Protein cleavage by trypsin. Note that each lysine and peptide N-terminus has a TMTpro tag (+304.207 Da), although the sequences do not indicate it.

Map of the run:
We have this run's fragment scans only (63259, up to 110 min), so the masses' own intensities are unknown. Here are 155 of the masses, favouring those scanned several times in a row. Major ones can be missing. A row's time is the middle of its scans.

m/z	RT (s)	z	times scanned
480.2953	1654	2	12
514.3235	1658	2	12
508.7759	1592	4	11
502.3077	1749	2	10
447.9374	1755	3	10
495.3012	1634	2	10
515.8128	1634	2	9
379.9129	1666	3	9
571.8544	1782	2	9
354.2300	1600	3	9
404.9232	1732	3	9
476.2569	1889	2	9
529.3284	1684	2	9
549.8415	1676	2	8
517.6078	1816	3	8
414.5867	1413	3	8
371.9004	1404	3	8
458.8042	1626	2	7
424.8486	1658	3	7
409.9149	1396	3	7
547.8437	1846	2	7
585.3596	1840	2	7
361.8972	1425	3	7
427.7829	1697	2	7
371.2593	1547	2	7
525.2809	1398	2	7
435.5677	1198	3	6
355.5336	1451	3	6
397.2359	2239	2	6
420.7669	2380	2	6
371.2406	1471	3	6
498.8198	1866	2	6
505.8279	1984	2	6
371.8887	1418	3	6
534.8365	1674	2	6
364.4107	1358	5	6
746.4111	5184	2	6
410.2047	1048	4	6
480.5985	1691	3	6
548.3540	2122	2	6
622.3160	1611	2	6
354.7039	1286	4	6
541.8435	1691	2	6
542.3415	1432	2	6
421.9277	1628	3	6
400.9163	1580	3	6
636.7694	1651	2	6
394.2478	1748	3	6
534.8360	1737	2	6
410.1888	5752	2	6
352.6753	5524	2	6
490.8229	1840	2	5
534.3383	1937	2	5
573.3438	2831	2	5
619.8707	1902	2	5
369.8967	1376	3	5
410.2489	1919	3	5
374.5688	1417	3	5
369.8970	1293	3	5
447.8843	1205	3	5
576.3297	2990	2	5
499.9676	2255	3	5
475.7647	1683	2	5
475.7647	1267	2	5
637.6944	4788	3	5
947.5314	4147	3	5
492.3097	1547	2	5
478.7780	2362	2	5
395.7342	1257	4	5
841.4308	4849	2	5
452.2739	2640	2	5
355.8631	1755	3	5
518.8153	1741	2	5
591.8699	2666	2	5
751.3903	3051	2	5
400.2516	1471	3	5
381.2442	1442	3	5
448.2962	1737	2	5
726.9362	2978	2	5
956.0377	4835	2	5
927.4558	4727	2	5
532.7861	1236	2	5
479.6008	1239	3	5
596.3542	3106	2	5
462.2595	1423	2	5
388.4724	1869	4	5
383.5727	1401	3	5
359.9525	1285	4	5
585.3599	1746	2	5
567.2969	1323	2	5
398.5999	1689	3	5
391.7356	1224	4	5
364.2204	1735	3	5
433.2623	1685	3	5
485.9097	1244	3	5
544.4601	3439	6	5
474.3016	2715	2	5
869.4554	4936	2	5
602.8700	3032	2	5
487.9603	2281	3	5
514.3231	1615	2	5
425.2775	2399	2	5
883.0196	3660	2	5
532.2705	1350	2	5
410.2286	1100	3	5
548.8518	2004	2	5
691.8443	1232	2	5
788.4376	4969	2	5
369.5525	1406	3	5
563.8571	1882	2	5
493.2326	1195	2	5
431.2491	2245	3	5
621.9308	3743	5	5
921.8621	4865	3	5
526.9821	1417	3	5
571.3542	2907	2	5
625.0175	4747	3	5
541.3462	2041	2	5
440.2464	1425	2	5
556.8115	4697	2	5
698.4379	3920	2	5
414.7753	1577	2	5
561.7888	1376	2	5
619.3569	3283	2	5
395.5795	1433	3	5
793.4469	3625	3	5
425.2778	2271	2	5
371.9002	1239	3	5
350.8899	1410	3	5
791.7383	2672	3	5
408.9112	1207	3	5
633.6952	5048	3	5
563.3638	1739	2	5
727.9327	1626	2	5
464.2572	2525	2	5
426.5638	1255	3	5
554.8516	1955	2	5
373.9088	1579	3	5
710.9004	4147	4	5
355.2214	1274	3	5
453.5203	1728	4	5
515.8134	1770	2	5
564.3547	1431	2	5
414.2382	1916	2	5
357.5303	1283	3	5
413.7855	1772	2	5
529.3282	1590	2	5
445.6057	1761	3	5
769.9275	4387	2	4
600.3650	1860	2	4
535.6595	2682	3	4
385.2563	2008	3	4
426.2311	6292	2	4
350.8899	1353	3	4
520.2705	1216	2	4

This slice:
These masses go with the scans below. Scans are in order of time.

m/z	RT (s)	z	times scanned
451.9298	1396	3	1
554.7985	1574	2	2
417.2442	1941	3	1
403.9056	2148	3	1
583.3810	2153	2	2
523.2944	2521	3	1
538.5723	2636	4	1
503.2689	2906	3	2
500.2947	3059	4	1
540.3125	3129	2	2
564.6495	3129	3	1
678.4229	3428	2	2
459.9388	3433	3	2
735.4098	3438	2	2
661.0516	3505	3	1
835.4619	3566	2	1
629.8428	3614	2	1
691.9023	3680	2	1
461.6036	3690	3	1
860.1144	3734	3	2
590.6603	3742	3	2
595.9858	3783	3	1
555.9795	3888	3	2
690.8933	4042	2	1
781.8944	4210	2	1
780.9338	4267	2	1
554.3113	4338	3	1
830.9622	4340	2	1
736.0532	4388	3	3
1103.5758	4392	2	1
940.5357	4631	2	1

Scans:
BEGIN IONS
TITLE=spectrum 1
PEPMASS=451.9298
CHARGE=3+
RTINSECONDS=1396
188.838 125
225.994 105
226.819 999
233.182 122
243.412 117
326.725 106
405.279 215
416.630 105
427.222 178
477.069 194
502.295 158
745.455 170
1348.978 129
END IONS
Match: no reliable match

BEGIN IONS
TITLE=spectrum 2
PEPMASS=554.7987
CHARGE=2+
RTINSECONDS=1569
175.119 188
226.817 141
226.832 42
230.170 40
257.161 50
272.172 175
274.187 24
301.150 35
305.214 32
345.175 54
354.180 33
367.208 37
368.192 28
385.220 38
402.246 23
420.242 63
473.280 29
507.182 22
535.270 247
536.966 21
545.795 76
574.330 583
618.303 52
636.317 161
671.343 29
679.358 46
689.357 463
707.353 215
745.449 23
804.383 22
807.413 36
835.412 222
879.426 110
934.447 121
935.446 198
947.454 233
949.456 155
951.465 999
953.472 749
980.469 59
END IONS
Match: DDTAQVR - very strong
Fragment assignments: 574.33 = y5 | 689.36 = y6 | 535.27 = b2 | 835.41 = b5 | 707.35 = b4 | 175.12 = y1 | 636.32 = b3 | 545.80 = parent-H2O++ | 420.24 = b1 | 618.30 = b3-H2O | 257.16 = y2-NH3 | 679.36 = a4 | 385.22 = y3-NH3 | 807.41 = a5 | 301.15 = TAQ internal | 305.21 = tag ion | 473.28 = y4 | 671.34 = y6-H2O | 274.19 = y2 | 402.25 = y3

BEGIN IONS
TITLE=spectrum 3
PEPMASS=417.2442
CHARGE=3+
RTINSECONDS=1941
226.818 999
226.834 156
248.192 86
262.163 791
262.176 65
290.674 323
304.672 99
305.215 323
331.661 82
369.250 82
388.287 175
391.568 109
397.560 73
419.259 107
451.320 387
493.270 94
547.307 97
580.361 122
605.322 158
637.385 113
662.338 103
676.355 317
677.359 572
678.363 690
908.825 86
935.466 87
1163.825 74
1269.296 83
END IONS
Match: none found

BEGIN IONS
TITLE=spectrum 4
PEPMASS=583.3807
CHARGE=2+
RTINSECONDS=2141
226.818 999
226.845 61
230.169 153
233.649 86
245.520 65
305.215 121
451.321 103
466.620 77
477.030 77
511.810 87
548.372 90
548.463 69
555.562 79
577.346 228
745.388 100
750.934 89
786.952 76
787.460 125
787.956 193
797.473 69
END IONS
Match: no confident match

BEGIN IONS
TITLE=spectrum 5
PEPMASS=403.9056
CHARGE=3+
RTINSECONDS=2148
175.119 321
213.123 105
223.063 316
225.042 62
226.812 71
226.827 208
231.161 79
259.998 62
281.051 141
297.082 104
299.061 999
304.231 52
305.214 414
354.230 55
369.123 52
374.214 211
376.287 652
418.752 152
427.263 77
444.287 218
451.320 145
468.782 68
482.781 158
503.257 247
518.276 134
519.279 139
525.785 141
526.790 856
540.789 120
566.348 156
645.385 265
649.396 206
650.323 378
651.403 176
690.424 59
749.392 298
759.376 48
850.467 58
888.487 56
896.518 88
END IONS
Match: RVFEQAR - very strong
Fragment assignments: 305.21 = tag ion | 650.32 = y5 | 175.12 = y1 | 749.39 = y6 | 503.26 = y4 | 374.21 = y3 | 482.78 = b5++ | 418.75 = b4++ | 231.16 = b1++ | 690.42 = b3-NH3 | 354.23 = b3++

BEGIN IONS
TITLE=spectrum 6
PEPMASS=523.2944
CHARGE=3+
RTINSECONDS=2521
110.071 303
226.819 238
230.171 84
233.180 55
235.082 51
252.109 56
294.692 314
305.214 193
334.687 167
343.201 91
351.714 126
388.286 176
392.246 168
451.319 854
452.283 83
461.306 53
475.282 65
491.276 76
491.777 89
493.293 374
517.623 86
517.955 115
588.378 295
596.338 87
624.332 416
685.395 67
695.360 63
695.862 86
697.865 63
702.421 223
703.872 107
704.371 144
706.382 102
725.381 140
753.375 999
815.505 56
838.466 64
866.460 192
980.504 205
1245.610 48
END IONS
Match: STMEINHK - very strong
Fragment assignments: 753.38 = b4 | 451.32 = y1 | 624.33 = b3 | 493.29 = b2 | 294.69 = y2++ | 110.07 = imm H | 588.38 = y2 | 702.42 = y3 | 980.50 = b6 | 305.21 = tag ion | 866.46 = b5 | 392.25 = b1 | 725.38 = a4 | 351.71 = y3++ | 517.96 = parent-NH3+++ M+1 | 343.20 = y3-NH3++ | 596.34 = a3 | 517.62 = parent-NH3+++ | 685.40 = y3-NH3 | 475.28 = b2-H2O | 838.47 = a5 | 252.11 = NH internal | 815.51 = y4

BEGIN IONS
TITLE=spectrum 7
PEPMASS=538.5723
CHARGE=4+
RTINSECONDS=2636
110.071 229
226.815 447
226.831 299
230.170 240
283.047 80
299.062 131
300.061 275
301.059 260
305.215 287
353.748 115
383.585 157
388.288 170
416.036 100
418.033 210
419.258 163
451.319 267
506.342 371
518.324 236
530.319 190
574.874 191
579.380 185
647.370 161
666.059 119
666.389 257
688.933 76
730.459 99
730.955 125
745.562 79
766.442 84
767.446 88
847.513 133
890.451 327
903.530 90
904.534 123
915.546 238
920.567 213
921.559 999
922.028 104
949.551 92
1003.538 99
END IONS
Match: NVEQDIHKQK - very strong
Fragment assignments: 506.34 = y3++ | 890.45 = b5 | 305.22 = tag ion | 451.32 = y1 | 518.32 = b2 | 110.07 = imm H | 574.87 = y4++ | 579.38 = y2 | 419.26 = b1 | 647.37 = b3 | 383.59 = y4+++ | 1003.54 = b6 | 688.93 = y6++

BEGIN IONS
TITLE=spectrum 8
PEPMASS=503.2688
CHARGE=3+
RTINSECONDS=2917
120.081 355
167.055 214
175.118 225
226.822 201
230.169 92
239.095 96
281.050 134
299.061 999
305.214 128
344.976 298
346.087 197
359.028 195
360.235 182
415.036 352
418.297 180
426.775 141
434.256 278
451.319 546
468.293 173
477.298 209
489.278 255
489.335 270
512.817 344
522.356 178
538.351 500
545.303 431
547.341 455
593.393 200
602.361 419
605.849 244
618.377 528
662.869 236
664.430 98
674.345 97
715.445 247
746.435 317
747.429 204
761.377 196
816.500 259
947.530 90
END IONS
Match: ELAESEGAIER - very strong
Fragment assignments: 618.38 = b3 | 547.34 = b2 | 545.30 = y5 | 434.26 = b1 | 175.12 = y1 | 761.38 = y7 | 305.21 = tag ion | 674.35 = y6

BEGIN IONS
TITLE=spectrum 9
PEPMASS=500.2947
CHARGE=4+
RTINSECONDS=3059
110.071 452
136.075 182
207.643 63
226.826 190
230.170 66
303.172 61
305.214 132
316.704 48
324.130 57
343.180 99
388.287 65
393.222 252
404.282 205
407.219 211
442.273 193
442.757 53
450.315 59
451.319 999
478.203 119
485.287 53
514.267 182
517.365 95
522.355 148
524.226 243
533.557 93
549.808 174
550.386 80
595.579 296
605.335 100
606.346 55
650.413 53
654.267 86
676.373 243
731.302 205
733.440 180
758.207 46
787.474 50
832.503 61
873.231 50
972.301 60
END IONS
Match: VITDVHEIHQAK - very strong
Fragment assignments: 451.32 = y1 | 110.07 = imm H | 404.28 = b1 | 442.27 = y5-NH3++ | 733.44 = b4 | 549.81 = b7++ | 522.36 = y2 | 305.21 = tag ion | 517.37 = b2 | 832.50 = b5 | 606.35 = b8++ | 650.41 = y3 | 485.29 = b6++ | 787.47 = y4

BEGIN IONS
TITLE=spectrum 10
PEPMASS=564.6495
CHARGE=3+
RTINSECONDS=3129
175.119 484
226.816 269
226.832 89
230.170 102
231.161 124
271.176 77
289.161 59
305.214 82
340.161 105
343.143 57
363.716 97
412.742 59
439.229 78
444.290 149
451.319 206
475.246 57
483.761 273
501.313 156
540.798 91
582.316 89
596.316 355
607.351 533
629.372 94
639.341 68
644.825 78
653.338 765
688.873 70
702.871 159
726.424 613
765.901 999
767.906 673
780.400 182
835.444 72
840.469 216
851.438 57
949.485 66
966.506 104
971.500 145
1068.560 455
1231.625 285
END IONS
Match: RYPMNPQNVIR - very strong
Fragment assignments: 653.34 = b8++ | 726.42 = y6 | 607.35 = b2-NH3 | 175.12 = y1 | 1068.56 = y9 | 596.32 = b7++ | 1231.63 = y10 | 483.76 = b5++ | 840.47 = y7 | 702.87 = b9++ | 501.31 = y4 | 971.50 = y8 | 231.16 = b1++ | 340.16 = NPQ internal | 966.51 = b5 | 363.72 = y6++ | 629.37 = y5 | 305.21 = tag ion | 644.83 = b8-NH3++ | 439.23 = PQNV internal | 271.18 = y2-NH3 | 835.44 = b4-NH3 | 949.49 = b5-NH3 | 475.25 = b5-NH3++ | 343.14 = PMN internal

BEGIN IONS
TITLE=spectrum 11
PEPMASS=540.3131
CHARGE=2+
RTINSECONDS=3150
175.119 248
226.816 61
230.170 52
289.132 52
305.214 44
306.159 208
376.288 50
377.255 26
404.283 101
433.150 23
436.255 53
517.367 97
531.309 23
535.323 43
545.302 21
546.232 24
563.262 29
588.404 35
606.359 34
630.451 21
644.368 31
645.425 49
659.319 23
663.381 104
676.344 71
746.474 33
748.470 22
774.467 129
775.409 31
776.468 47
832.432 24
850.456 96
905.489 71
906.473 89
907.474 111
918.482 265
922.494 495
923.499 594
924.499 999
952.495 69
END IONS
Match: VLAGEMR - very strong
Fragment assignments: 175.12 = y1 | 306.16 = y2 | 774.47 = b5 | 404.28 = b1 | 517.37 = b2 | 676.34 = y6 | 289.13 = y2-NH3 | 376.29 = a1 | 645.43 = b4 | 305.21 = tag ion | 588.40 = b3 | 746.47 = a5 | 563.26 = y5 | 546.23 = y5-NH3 | 531.31 = parent-H2O++ | 659.32 = y6-NH3

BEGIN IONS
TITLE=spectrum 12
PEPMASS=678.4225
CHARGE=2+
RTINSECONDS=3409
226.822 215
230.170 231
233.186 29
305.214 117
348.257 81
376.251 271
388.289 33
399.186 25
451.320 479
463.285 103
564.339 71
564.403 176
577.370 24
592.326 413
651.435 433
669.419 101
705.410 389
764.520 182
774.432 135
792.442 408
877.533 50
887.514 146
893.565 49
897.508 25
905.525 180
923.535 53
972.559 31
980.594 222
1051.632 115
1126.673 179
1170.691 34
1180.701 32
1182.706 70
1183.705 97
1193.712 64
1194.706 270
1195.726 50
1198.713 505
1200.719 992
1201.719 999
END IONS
Match: ASEISIK - very strong
Fragment assignments: 451.32 = y1 | 651.44 = y3 | 592.33 = b3 | 792.44 = b5 | 705.41 = b4 | 376.25 = b1 | 980.59 = y6 | 764.52 = y4 | 905.53 = b6 | 564.40 = y2 | 887.51 = b6-H2O | 774.43 = b5-H2O | 305.21 = tag ion | 463.29 = b2 | 669.42 = parent-H2O++ | 348.26 = a1 | 877.53 = a6 | 893.57 = y5

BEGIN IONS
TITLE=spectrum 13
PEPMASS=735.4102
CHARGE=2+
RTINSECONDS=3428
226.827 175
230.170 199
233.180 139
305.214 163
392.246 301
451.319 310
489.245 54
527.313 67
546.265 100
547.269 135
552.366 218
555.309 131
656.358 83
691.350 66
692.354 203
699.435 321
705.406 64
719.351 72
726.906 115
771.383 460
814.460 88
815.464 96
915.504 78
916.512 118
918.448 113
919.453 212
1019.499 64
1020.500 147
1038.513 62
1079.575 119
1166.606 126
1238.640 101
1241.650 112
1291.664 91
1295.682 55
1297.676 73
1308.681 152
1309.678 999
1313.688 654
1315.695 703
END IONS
Match: SYTDFTK - very strong
Fragment assignments: 771.38 = b4 | 699.44 = y3 | 451.32 = y1 | 392.25 = b1 | 552.37 = y2 | 305.21 = tag ion | 555.31 = b2 | 918.45 = b5 | 814.46 = y4 | 656.36 = b3 | 915.50 = y5 | 527.31 = a2 | 1019.50 = b6

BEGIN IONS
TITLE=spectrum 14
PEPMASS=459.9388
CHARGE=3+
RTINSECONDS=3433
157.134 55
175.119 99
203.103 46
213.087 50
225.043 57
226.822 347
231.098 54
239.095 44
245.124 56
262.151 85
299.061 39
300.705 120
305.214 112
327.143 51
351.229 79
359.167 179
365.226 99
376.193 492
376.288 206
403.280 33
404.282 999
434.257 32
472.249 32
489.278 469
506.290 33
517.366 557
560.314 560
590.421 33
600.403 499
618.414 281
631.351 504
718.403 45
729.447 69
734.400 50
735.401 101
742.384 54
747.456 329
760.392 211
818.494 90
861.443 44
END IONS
Match: VLTEAAINSR - very strong
Fragment assignments: 404.28 = b1 | 560.31 = y5 | 517.37 = b2 | 631.35 = y6 | 600.40 = b3-H2O | 376.19 = y3 | 489.28 = y4 | 747.46 = b4 | 618.41 = b3 | 760.39 = y7 | 376.29 = a1 | 359.17 = y3-NH3 | 305.21 = tag ion | 175.12 = y1 | 818.49 = b5 | 262.15 = y2 | 729.45 = b4-H2O | 245.12 = y2-NH3 | 231.10 = TE internal | 742.38 = y7-H2O | 213.09 = TE-H2O internal | 203.10 = TE-CO internal | 861.44 = y8 | 590.42 = a3 | 472.25 = y4-NH3

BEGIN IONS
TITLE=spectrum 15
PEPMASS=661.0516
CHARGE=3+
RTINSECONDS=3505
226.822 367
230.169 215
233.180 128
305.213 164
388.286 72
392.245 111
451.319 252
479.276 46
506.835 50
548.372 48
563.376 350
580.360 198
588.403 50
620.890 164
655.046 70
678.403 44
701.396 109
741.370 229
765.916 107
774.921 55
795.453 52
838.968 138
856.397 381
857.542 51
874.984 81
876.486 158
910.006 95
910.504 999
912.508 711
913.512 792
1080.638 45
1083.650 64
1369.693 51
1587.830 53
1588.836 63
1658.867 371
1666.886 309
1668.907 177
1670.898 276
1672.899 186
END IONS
Match: SSFDDLKEK - very strong
Fragment assignments: 856.40 = b5 | 563.38 = y4++ | 451.32 = y1 | 741.37 = b4 | 580.36 = y2 | 305.21 = tag ion | 620.89 = y5++ | 392.25 = b1 | 701.40 = b7++ | 765.92 = b8++ | 655.05 = parent-H2O+++ | 795.45 = y8++ | 506.84 = y3++ | 479.28 = b2 | 678.40 = y6++

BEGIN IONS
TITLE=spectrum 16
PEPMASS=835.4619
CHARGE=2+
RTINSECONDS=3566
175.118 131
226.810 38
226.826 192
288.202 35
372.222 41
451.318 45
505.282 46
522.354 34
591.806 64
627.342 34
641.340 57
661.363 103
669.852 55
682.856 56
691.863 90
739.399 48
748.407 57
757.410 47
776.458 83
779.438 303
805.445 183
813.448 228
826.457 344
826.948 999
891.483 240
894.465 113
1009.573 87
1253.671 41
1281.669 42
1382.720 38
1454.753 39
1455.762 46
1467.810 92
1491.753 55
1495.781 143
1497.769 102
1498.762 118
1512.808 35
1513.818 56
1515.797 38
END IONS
Match: SLRDDTW(kyn)VTLR - strong
Fragment assignments: 826.95 = parent-NH3++ | 826.46 = parent-H2O++ | 779.44 = y6 | 891.48 = b5 | 175.12 = y1 | 894.47 = y7 | 661.36 = y5-NH3 | 691.86 = b9++ | 776.46 = b4 | 591.81 = b7++ | 641.34 = b8++ | 748.41 = b10++ | 682.86 = b9-H2O++ | 739.40 = b10-H2O++ | 1281.67 = b8 | 372.22 = y3-NH3 | 1253.67 = a8 | 1382.72 = b9 | 288.20 = y2

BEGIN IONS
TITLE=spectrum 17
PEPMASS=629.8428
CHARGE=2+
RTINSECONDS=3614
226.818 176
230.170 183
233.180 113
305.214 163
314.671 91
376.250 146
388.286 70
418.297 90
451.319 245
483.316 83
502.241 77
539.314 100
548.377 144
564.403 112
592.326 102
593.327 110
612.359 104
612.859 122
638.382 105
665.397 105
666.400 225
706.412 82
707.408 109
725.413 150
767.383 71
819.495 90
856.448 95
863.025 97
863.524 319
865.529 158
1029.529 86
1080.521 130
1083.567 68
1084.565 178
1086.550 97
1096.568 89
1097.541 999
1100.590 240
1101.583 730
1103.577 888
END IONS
Match: AYVSMIDR - strong
Fragment assignments: 1084.57 = b7 | 305.21 = tag ion | 725.41 = b4 | 376.25 = b1 | 707.41 = b4-H2O | 638.38 = b3 | 539.31 = b2 | 856.45 = b5

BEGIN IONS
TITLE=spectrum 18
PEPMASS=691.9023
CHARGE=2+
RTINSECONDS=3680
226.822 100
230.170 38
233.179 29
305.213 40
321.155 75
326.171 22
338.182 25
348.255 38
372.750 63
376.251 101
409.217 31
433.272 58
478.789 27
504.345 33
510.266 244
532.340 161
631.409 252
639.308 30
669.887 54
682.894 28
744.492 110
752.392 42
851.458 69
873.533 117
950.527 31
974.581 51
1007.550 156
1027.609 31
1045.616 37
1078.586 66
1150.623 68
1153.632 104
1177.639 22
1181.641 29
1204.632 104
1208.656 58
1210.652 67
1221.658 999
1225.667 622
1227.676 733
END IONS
Match: AGVVLETAYR - very strong
Fragment assignments: 631.41 = b4 | 510.27 = y4 | 532.34 = b3 | 1007.55 = y9 | 873.53 = b6 | 744.49 = b5 | 376.25 = b1 | 321.16 = y2-NH3 | 851.46 = y7 | 433.27 = b2 | 974.58 = b7 | 752.39 = y6 | 305.21 = tag ion | 348.26 = a1 | 1045.62 = b8 | 504.35 = a3 | 950.53 = y8 | 409.22 = y3 | 1027.61 = b8-H2O | 639.31 = y5 | 682.89 = parent-H2O++ | 338.18 = y2

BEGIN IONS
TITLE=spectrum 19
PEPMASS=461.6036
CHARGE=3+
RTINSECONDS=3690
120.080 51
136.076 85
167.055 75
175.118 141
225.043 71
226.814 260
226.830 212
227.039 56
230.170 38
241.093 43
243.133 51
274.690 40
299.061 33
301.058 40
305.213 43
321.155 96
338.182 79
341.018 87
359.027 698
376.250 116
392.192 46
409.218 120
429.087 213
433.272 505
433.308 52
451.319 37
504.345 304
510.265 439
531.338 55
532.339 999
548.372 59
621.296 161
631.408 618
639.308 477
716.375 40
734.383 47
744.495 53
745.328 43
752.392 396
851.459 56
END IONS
Same neutral mass as scan 18, at another charge and at about the same time. Shared peaks include that scan's b4, b5, y2, y3, y4, y5, y6 and y7.
Match: AGVVLETAYR - very strong
Fragment assignments: 532.34 = b3 | 631.41 = b4 | 433.27 = b2 | 639.31 = y5 | 510.27 = y4 | 752.39 = y6 | 504.35 = a3 | 621.30 = y5-H2O | 175.12 = y1 | 409.22 = y3 | 376.25 = b1 | 321.16 = y2-NH3 | 136.08 = imm Y | 338.18 = y2 | 851.46 = y7 | 744.50 = b5 | 243.13 = LE internal | 734.38 = y6-H2O | 392.19 = y3-NH3 | 305.21 = tag ion

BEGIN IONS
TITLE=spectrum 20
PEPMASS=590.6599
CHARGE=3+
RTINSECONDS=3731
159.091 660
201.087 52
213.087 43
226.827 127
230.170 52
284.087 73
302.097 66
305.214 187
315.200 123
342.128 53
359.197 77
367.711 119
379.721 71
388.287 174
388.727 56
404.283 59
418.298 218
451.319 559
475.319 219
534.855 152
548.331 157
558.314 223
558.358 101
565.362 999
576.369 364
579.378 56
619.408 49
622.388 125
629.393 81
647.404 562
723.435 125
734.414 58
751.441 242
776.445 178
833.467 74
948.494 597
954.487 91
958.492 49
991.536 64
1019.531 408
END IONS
Match: LGTAEGDAWNK - very strong
Fragment assignments: 565.36 = y2 | 159.09 = imm W | 948.49 = b7 | 647.40 = b4 | 451.32 = y1 | 1019.53 = b8 | 576.37 = b3 | 751.44 = y3 | 475.32 = b2 | 418.30 = b1 | 305.21 = tag ion | 776.45 = b5 | 548.33 = y2-NH3 | 367.71 = y3-NH3++ | 558.36 = b3-H2O | 629.39 = b4-H2O | 833.47 = b6 | 284.09 = EGD-H2O internal | 302.10 = EGD internal | 991.54 = a8 | 734.41 = y3-NH3 | 201.09 = AE internal | 619.41 = a4

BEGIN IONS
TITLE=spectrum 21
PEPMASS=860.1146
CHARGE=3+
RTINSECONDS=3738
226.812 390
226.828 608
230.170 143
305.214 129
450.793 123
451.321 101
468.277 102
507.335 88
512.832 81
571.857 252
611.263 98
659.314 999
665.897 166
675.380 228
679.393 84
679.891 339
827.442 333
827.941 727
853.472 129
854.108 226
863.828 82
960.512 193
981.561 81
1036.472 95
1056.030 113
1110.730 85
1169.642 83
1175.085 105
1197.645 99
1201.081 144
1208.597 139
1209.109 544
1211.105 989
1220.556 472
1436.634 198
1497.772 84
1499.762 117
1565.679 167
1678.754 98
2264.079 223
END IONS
Match: YKIESEPSYVDGYYTR - very strong
Fragment assignments: 659.31 = y5 | 1220.56 = y10 | 679.89 = b6++ | 571.86 = b4++ | 854.11 = parent-H2O+++ | 1436.63 = y12 | 960.51 = b11++ | 1565.68 = y13 | 305.21 = tag ion | 853.47 = b9++ | 450.79 = b2++ | 1056.03 = y15++ | 468.28 = b1 | 1678.75 = y14 | 1036.47 = y8 | 507.34 = b3++

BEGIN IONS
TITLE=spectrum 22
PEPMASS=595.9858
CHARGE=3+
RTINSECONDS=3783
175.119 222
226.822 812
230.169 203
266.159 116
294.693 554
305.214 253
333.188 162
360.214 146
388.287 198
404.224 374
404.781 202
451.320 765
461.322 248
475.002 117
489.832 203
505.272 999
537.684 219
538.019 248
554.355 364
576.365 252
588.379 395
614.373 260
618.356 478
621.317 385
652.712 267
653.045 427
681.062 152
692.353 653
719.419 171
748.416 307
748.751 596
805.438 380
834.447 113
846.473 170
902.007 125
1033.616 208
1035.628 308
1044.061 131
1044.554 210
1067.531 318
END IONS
Match: NSDALFDMHK - very strong
Fragment assignments: 451.32 = y1 | 692.35 = b4 | 294.69 = y2++ | 588.38 = y2 | 621.32 = b3 | 805.44 = b5 | 1067.53 = b7 | 305.21 = tag ion | 719.42 = y3 | 360.21 = y3++ | 834.45 = y4

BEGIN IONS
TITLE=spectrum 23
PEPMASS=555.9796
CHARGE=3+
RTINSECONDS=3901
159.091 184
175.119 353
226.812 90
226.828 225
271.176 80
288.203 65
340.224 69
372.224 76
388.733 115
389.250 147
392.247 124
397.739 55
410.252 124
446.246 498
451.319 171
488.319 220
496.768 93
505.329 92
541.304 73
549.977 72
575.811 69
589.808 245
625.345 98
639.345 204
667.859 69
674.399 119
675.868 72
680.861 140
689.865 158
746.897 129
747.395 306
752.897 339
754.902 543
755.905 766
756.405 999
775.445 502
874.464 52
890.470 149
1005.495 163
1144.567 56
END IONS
Against scan 16, the neutral mass is about 3.99 Da lighter. Shared peaks include that scan's y1 and y2. Shifted by that mass, divided by the ion's charge: scan 16's b7++ to 589.81, b8++ to 639.35, b9++ to 689.87, y6 to 775.45, y7 to 890.47.
Match: SLRDDTWVTLR - very strong
Fragment assignments: 775.45 = y6 | 446.25 = b5++ | 175.12 = y1 | 589.81 = b7++ | 488.32 = y4 | 639.35 = b8++ | 159.09 = imm W | 1005.50 = y8 | 689.87 = b9++ | 890.47 = y7 | 389.25 = y3 | 680.86 = b9-H2O++ | 392.25 = b1 | 674.40 = y5 | 388.73 = b4++ | 496.77 = b6++ | 505.33 = b2 | 271.18 = y2-NH3 | 372.22 = y3-NH3 | 549.98 = parent-H2O+++ | 288.20 = y2 | 1144.57 = y9-NH3 | 874.46 = b5-NH3

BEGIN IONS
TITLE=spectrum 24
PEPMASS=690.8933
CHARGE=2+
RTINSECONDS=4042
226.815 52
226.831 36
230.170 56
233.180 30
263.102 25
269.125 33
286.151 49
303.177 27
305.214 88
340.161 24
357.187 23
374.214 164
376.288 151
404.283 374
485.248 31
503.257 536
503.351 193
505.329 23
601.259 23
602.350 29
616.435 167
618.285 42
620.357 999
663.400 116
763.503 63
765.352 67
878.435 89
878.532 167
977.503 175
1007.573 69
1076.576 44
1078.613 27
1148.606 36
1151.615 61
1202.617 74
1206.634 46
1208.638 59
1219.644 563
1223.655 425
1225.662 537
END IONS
Match: VVIFDEAQR - very strong
Fragment assignments: 503.26 = y4 | 404.28 = b1 | 503.35 = b2 | 977.50 = y8 | 616.44 = b3 | 878.53 = b5 | 374.21 = y3 | 376.29 = a1 | 878.44 = y7 | 305.21 = tag ion | 1007.57 = b6 | 765.35 = y6 | 763.50 = b4 | 286.15 = y2-NH3 | 618.29 = y5 | 485.25 = y4-H2O | 303.18 = y2 | 1078.61 = b7 | 263.10 = FD internal | 357.19 = y3-NH3 | 601.26 = y5-NH3

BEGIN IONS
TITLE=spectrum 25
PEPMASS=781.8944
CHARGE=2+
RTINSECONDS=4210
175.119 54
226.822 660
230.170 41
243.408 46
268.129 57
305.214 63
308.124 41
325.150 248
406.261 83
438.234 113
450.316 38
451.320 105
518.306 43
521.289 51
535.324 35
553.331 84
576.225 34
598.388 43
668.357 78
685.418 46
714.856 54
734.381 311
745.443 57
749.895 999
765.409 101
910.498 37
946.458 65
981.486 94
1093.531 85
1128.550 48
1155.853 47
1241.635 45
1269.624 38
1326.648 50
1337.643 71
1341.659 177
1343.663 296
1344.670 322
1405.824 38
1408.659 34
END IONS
Match: TFPDSEFLM(ox)R - strong
Fragment assignments: 749.90 = parent-CH4SO++ | 734.38 = y6-CH4SO | 765.41 = b4 | 981.49 = b6 | 1093.53 = y9-CH4SO | 553.33 = b2 | 406.26 = b1 | 946.46 = y8-CH4SO | 305.21 = tag ion | 175.12 = y1 | 1128.55 = b7 | 1241.64 = b8 | 518.31 = y4-CH4SO | 535.32 = b2-H2O

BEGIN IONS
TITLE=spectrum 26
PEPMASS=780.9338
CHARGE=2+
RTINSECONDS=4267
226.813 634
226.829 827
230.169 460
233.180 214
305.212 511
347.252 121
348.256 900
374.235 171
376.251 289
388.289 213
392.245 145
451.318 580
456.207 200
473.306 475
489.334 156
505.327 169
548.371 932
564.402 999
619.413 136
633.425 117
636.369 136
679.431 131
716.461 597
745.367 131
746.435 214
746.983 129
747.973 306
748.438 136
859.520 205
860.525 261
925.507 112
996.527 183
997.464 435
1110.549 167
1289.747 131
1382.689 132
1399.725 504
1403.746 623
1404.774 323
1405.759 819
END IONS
Match: SLMMDDIK - very strong
Fragment assignments: 564.40 = y2 | 451.32 = y1 | 305.21 = tag ion | 997.46 = b6 | 505.33 = b2 | 1110.55 = b7 | 392.25 = b1 | 636.37 = b3 | 679.43 = y3

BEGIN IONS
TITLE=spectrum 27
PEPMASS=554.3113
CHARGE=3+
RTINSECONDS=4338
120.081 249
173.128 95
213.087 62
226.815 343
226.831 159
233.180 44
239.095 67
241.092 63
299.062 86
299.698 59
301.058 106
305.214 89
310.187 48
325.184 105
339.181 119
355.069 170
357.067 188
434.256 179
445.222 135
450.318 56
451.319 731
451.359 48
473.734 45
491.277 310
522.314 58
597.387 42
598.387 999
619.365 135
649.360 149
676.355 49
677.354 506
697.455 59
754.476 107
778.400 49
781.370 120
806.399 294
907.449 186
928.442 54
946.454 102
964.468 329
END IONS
Match: EGWETGVFK - very strong
Fragment assignments: 598.39 = y2 | 451.32 = y1 | 677.35 = b3 | 964.47 = b6 | 491.28 = b2 | 806.40 = b4 | 120.08 = imm F | 907.45 = b5 | 434.26 = b1 | 649.36 = a3 | 754.48 = y4 | 946.45 = b6-H2O | 305.21 = tag ion | 299.70 = y2++ | 697.46 = y3 | 778.40 = a4
Likely co-fragmented peptide: METDFLPPHLR (3+, m/z 553.97): 522.31 = y4 | 619.37 = y5 | 781.37 = b4 | 928.44 = b5

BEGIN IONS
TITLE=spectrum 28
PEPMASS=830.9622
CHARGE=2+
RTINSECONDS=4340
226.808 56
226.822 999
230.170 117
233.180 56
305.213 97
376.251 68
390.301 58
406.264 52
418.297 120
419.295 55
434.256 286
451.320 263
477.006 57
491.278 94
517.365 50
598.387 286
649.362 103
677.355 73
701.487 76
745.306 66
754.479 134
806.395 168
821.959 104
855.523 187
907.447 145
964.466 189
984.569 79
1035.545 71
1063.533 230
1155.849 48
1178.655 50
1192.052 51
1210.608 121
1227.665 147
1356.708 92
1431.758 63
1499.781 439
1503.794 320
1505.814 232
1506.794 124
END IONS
The same neutral mass as scan 27, in a different charge state and at about the same time. The peaks in common include scan 27's b2, b3, b4, b5, b6, y1, y2 and y4.
Match: EGWETGVFK - very strong
Fragment assignments: 598.39 = y2 | 434.26 = b1 | 451.32 = y1 | 1063.53 = b7 | 964.47 = b6 | 855.52 = y5 | 806.40 = b4 | 1227.67 = y8 | 907.45 = b5 | 754.48 = y4 | 1210.61 = b8 | 821.96 = parent-H2O++ | 649.36 = a3 | 305.21 = tag ion | 491.28 = b2 | 984.57 = y6 | 677.36 = b3 | 1035.55 = a7 | 406.26 = a1

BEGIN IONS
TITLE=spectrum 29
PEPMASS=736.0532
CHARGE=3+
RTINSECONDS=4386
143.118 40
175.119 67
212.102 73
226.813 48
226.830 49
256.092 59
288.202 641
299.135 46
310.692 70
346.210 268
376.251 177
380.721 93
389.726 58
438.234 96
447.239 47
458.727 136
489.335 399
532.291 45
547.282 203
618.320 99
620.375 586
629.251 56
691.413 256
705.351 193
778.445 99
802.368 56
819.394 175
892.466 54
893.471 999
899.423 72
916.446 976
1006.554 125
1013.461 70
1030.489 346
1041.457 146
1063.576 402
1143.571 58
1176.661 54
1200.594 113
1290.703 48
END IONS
Match: AIMASDLGLNPNSAGSDIR - very strong
Fragment assignments: 893.47 = b6 | 916.45 = y9 | 288.20 = y2 | 620.38 = b3 | 1063.58 = b8 | 489.34 = b2 | 1030.49 = y10 | 691.41 = b4 | 547.28 = y5 | 705.35 = y7 | 376.25 = b1 | 819.39 = y8 | 458.73 = y9++ | 1006.55 = b7 | 1200.59 = y12 | 778.45 = b5 | 618.32 = y6 | 212.10 = NP internal | 899.42 = y9-NH3 | 1013.46 = y10-NH3 | 175.12 = y1 | 1143.57 = y11 | 802.37 = y8-NH3 | 1176.66 = b9 | 1290.70 = b10 | 299.14 = PNS internal

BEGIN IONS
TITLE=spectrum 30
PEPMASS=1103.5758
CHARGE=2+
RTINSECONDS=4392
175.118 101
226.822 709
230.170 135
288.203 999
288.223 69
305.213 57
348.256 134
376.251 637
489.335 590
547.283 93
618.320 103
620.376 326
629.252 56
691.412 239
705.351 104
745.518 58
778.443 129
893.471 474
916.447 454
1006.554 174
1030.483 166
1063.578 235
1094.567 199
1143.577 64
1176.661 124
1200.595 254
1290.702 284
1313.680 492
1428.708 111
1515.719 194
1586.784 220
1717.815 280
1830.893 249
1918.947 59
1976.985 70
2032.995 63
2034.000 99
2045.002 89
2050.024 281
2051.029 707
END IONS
The same neutral mass as scan 29, at another charge and at about the same time. Recurring here: that scan's y2, y5, y6, y7, y9, y10, y11 and y12.
Match: AIMASDLGLNPNSAGSDIR - very strong
Fragment assignments: 288.20 = y2 | 376.25 = b1 | 489.34 = b2 | 1313.68 = y13 | 893.47 = b6 | 916.45 = y9 | 620.38 = b3 | 1290.70 = b10 | 1717.82 = y17 | 1200.60 = y12 | 1830.89 = y18 | 691.41 = b4 | 1063.58 = b8 | 1586.78 = y16 | 1094.57 = parent-H2O++ | 1006.55 = b7 | 1030.48 = y10 | 348.26 = a1 | 778.44 = b5 | 1176.66 = b9 | 1428.71 = y14 | 705.35 = y7 | 618.32 = y6 | 175.12 = y1 | 547.28 = y5 | 1143.58 = y11 | 1918.95 = b17 | 305.21 = tag ion

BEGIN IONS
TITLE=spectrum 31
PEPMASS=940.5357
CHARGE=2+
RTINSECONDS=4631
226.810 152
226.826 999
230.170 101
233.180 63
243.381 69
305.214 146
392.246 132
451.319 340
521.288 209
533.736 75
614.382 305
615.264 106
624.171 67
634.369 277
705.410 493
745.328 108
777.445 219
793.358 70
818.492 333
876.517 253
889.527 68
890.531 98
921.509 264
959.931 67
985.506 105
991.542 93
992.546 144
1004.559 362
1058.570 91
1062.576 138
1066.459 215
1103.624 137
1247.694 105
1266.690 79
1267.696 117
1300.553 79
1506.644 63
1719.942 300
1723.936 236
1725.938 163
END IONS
Match: SELAIADVYYK - very strong
Fragment assignments: 705.41 = b4 | 1004.56 = b7 | 451.32 = y1 | 818.49 = b5 | 614.38 = y2 | 634.37 = b3 | 876.52 = y4 | 777.45 = y3 | 521.29 = b2 | 305.21 = tag ion | 1062.58 = y6 | 1103.62 = b8 | 392.25 = b1 | 1267.70 = b9 M+1 | 991.54 = y5 | 1266.69 = b9 | 889.53 = b6

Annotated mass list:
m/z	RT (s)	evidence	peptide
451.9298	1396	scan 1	unlabelled
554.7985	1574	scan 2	DDTAQVR
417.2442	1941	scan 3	unlabelled
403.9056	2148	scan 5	RVFEQAR
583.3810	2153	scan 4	unlabelled
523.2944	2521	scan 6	STMEINHK
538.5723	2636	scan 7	NVEQDIHKQK
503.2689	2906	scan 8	ELAESEGAIER
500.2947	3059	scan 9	VITDVHEIHQAK
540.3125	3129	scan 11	VLAGEMR
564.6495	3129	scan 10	RYPMNPQNVIR
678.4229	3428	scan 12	ASEISIK
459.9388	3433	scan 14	VLTEAAINSR
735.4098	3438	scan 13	SYTDFTK
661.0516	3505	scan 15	SSFDDLKEK
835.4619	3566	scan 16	SLRDDTW(kyn)VTLR
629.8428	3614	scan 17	AYVSMIDR
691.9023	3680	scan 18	AGVVLETAYR
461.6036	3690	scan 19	AGVVLETAYR
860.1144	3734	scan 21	YKIESEPSYVDGYYTR
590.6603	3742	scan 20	LGTAEGDAWNK
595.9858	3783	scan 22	NSDALFDMHK
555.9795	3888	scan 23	SLRDDTWVTLR
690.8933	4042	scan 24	VVIFDEAQR
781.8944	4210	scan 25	TFPDSEFLM(ox)R
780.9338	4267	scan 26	SLMMDDIK
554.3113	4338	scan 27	EGWETGVFK
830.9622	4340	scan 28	EGWETGVFK
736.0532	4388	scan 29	AIMASDLGLNPNSAGSDIR
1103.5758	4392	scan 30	AIMASDLGLNPNSAGSDIR
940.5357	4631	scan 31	SELAIADVYYK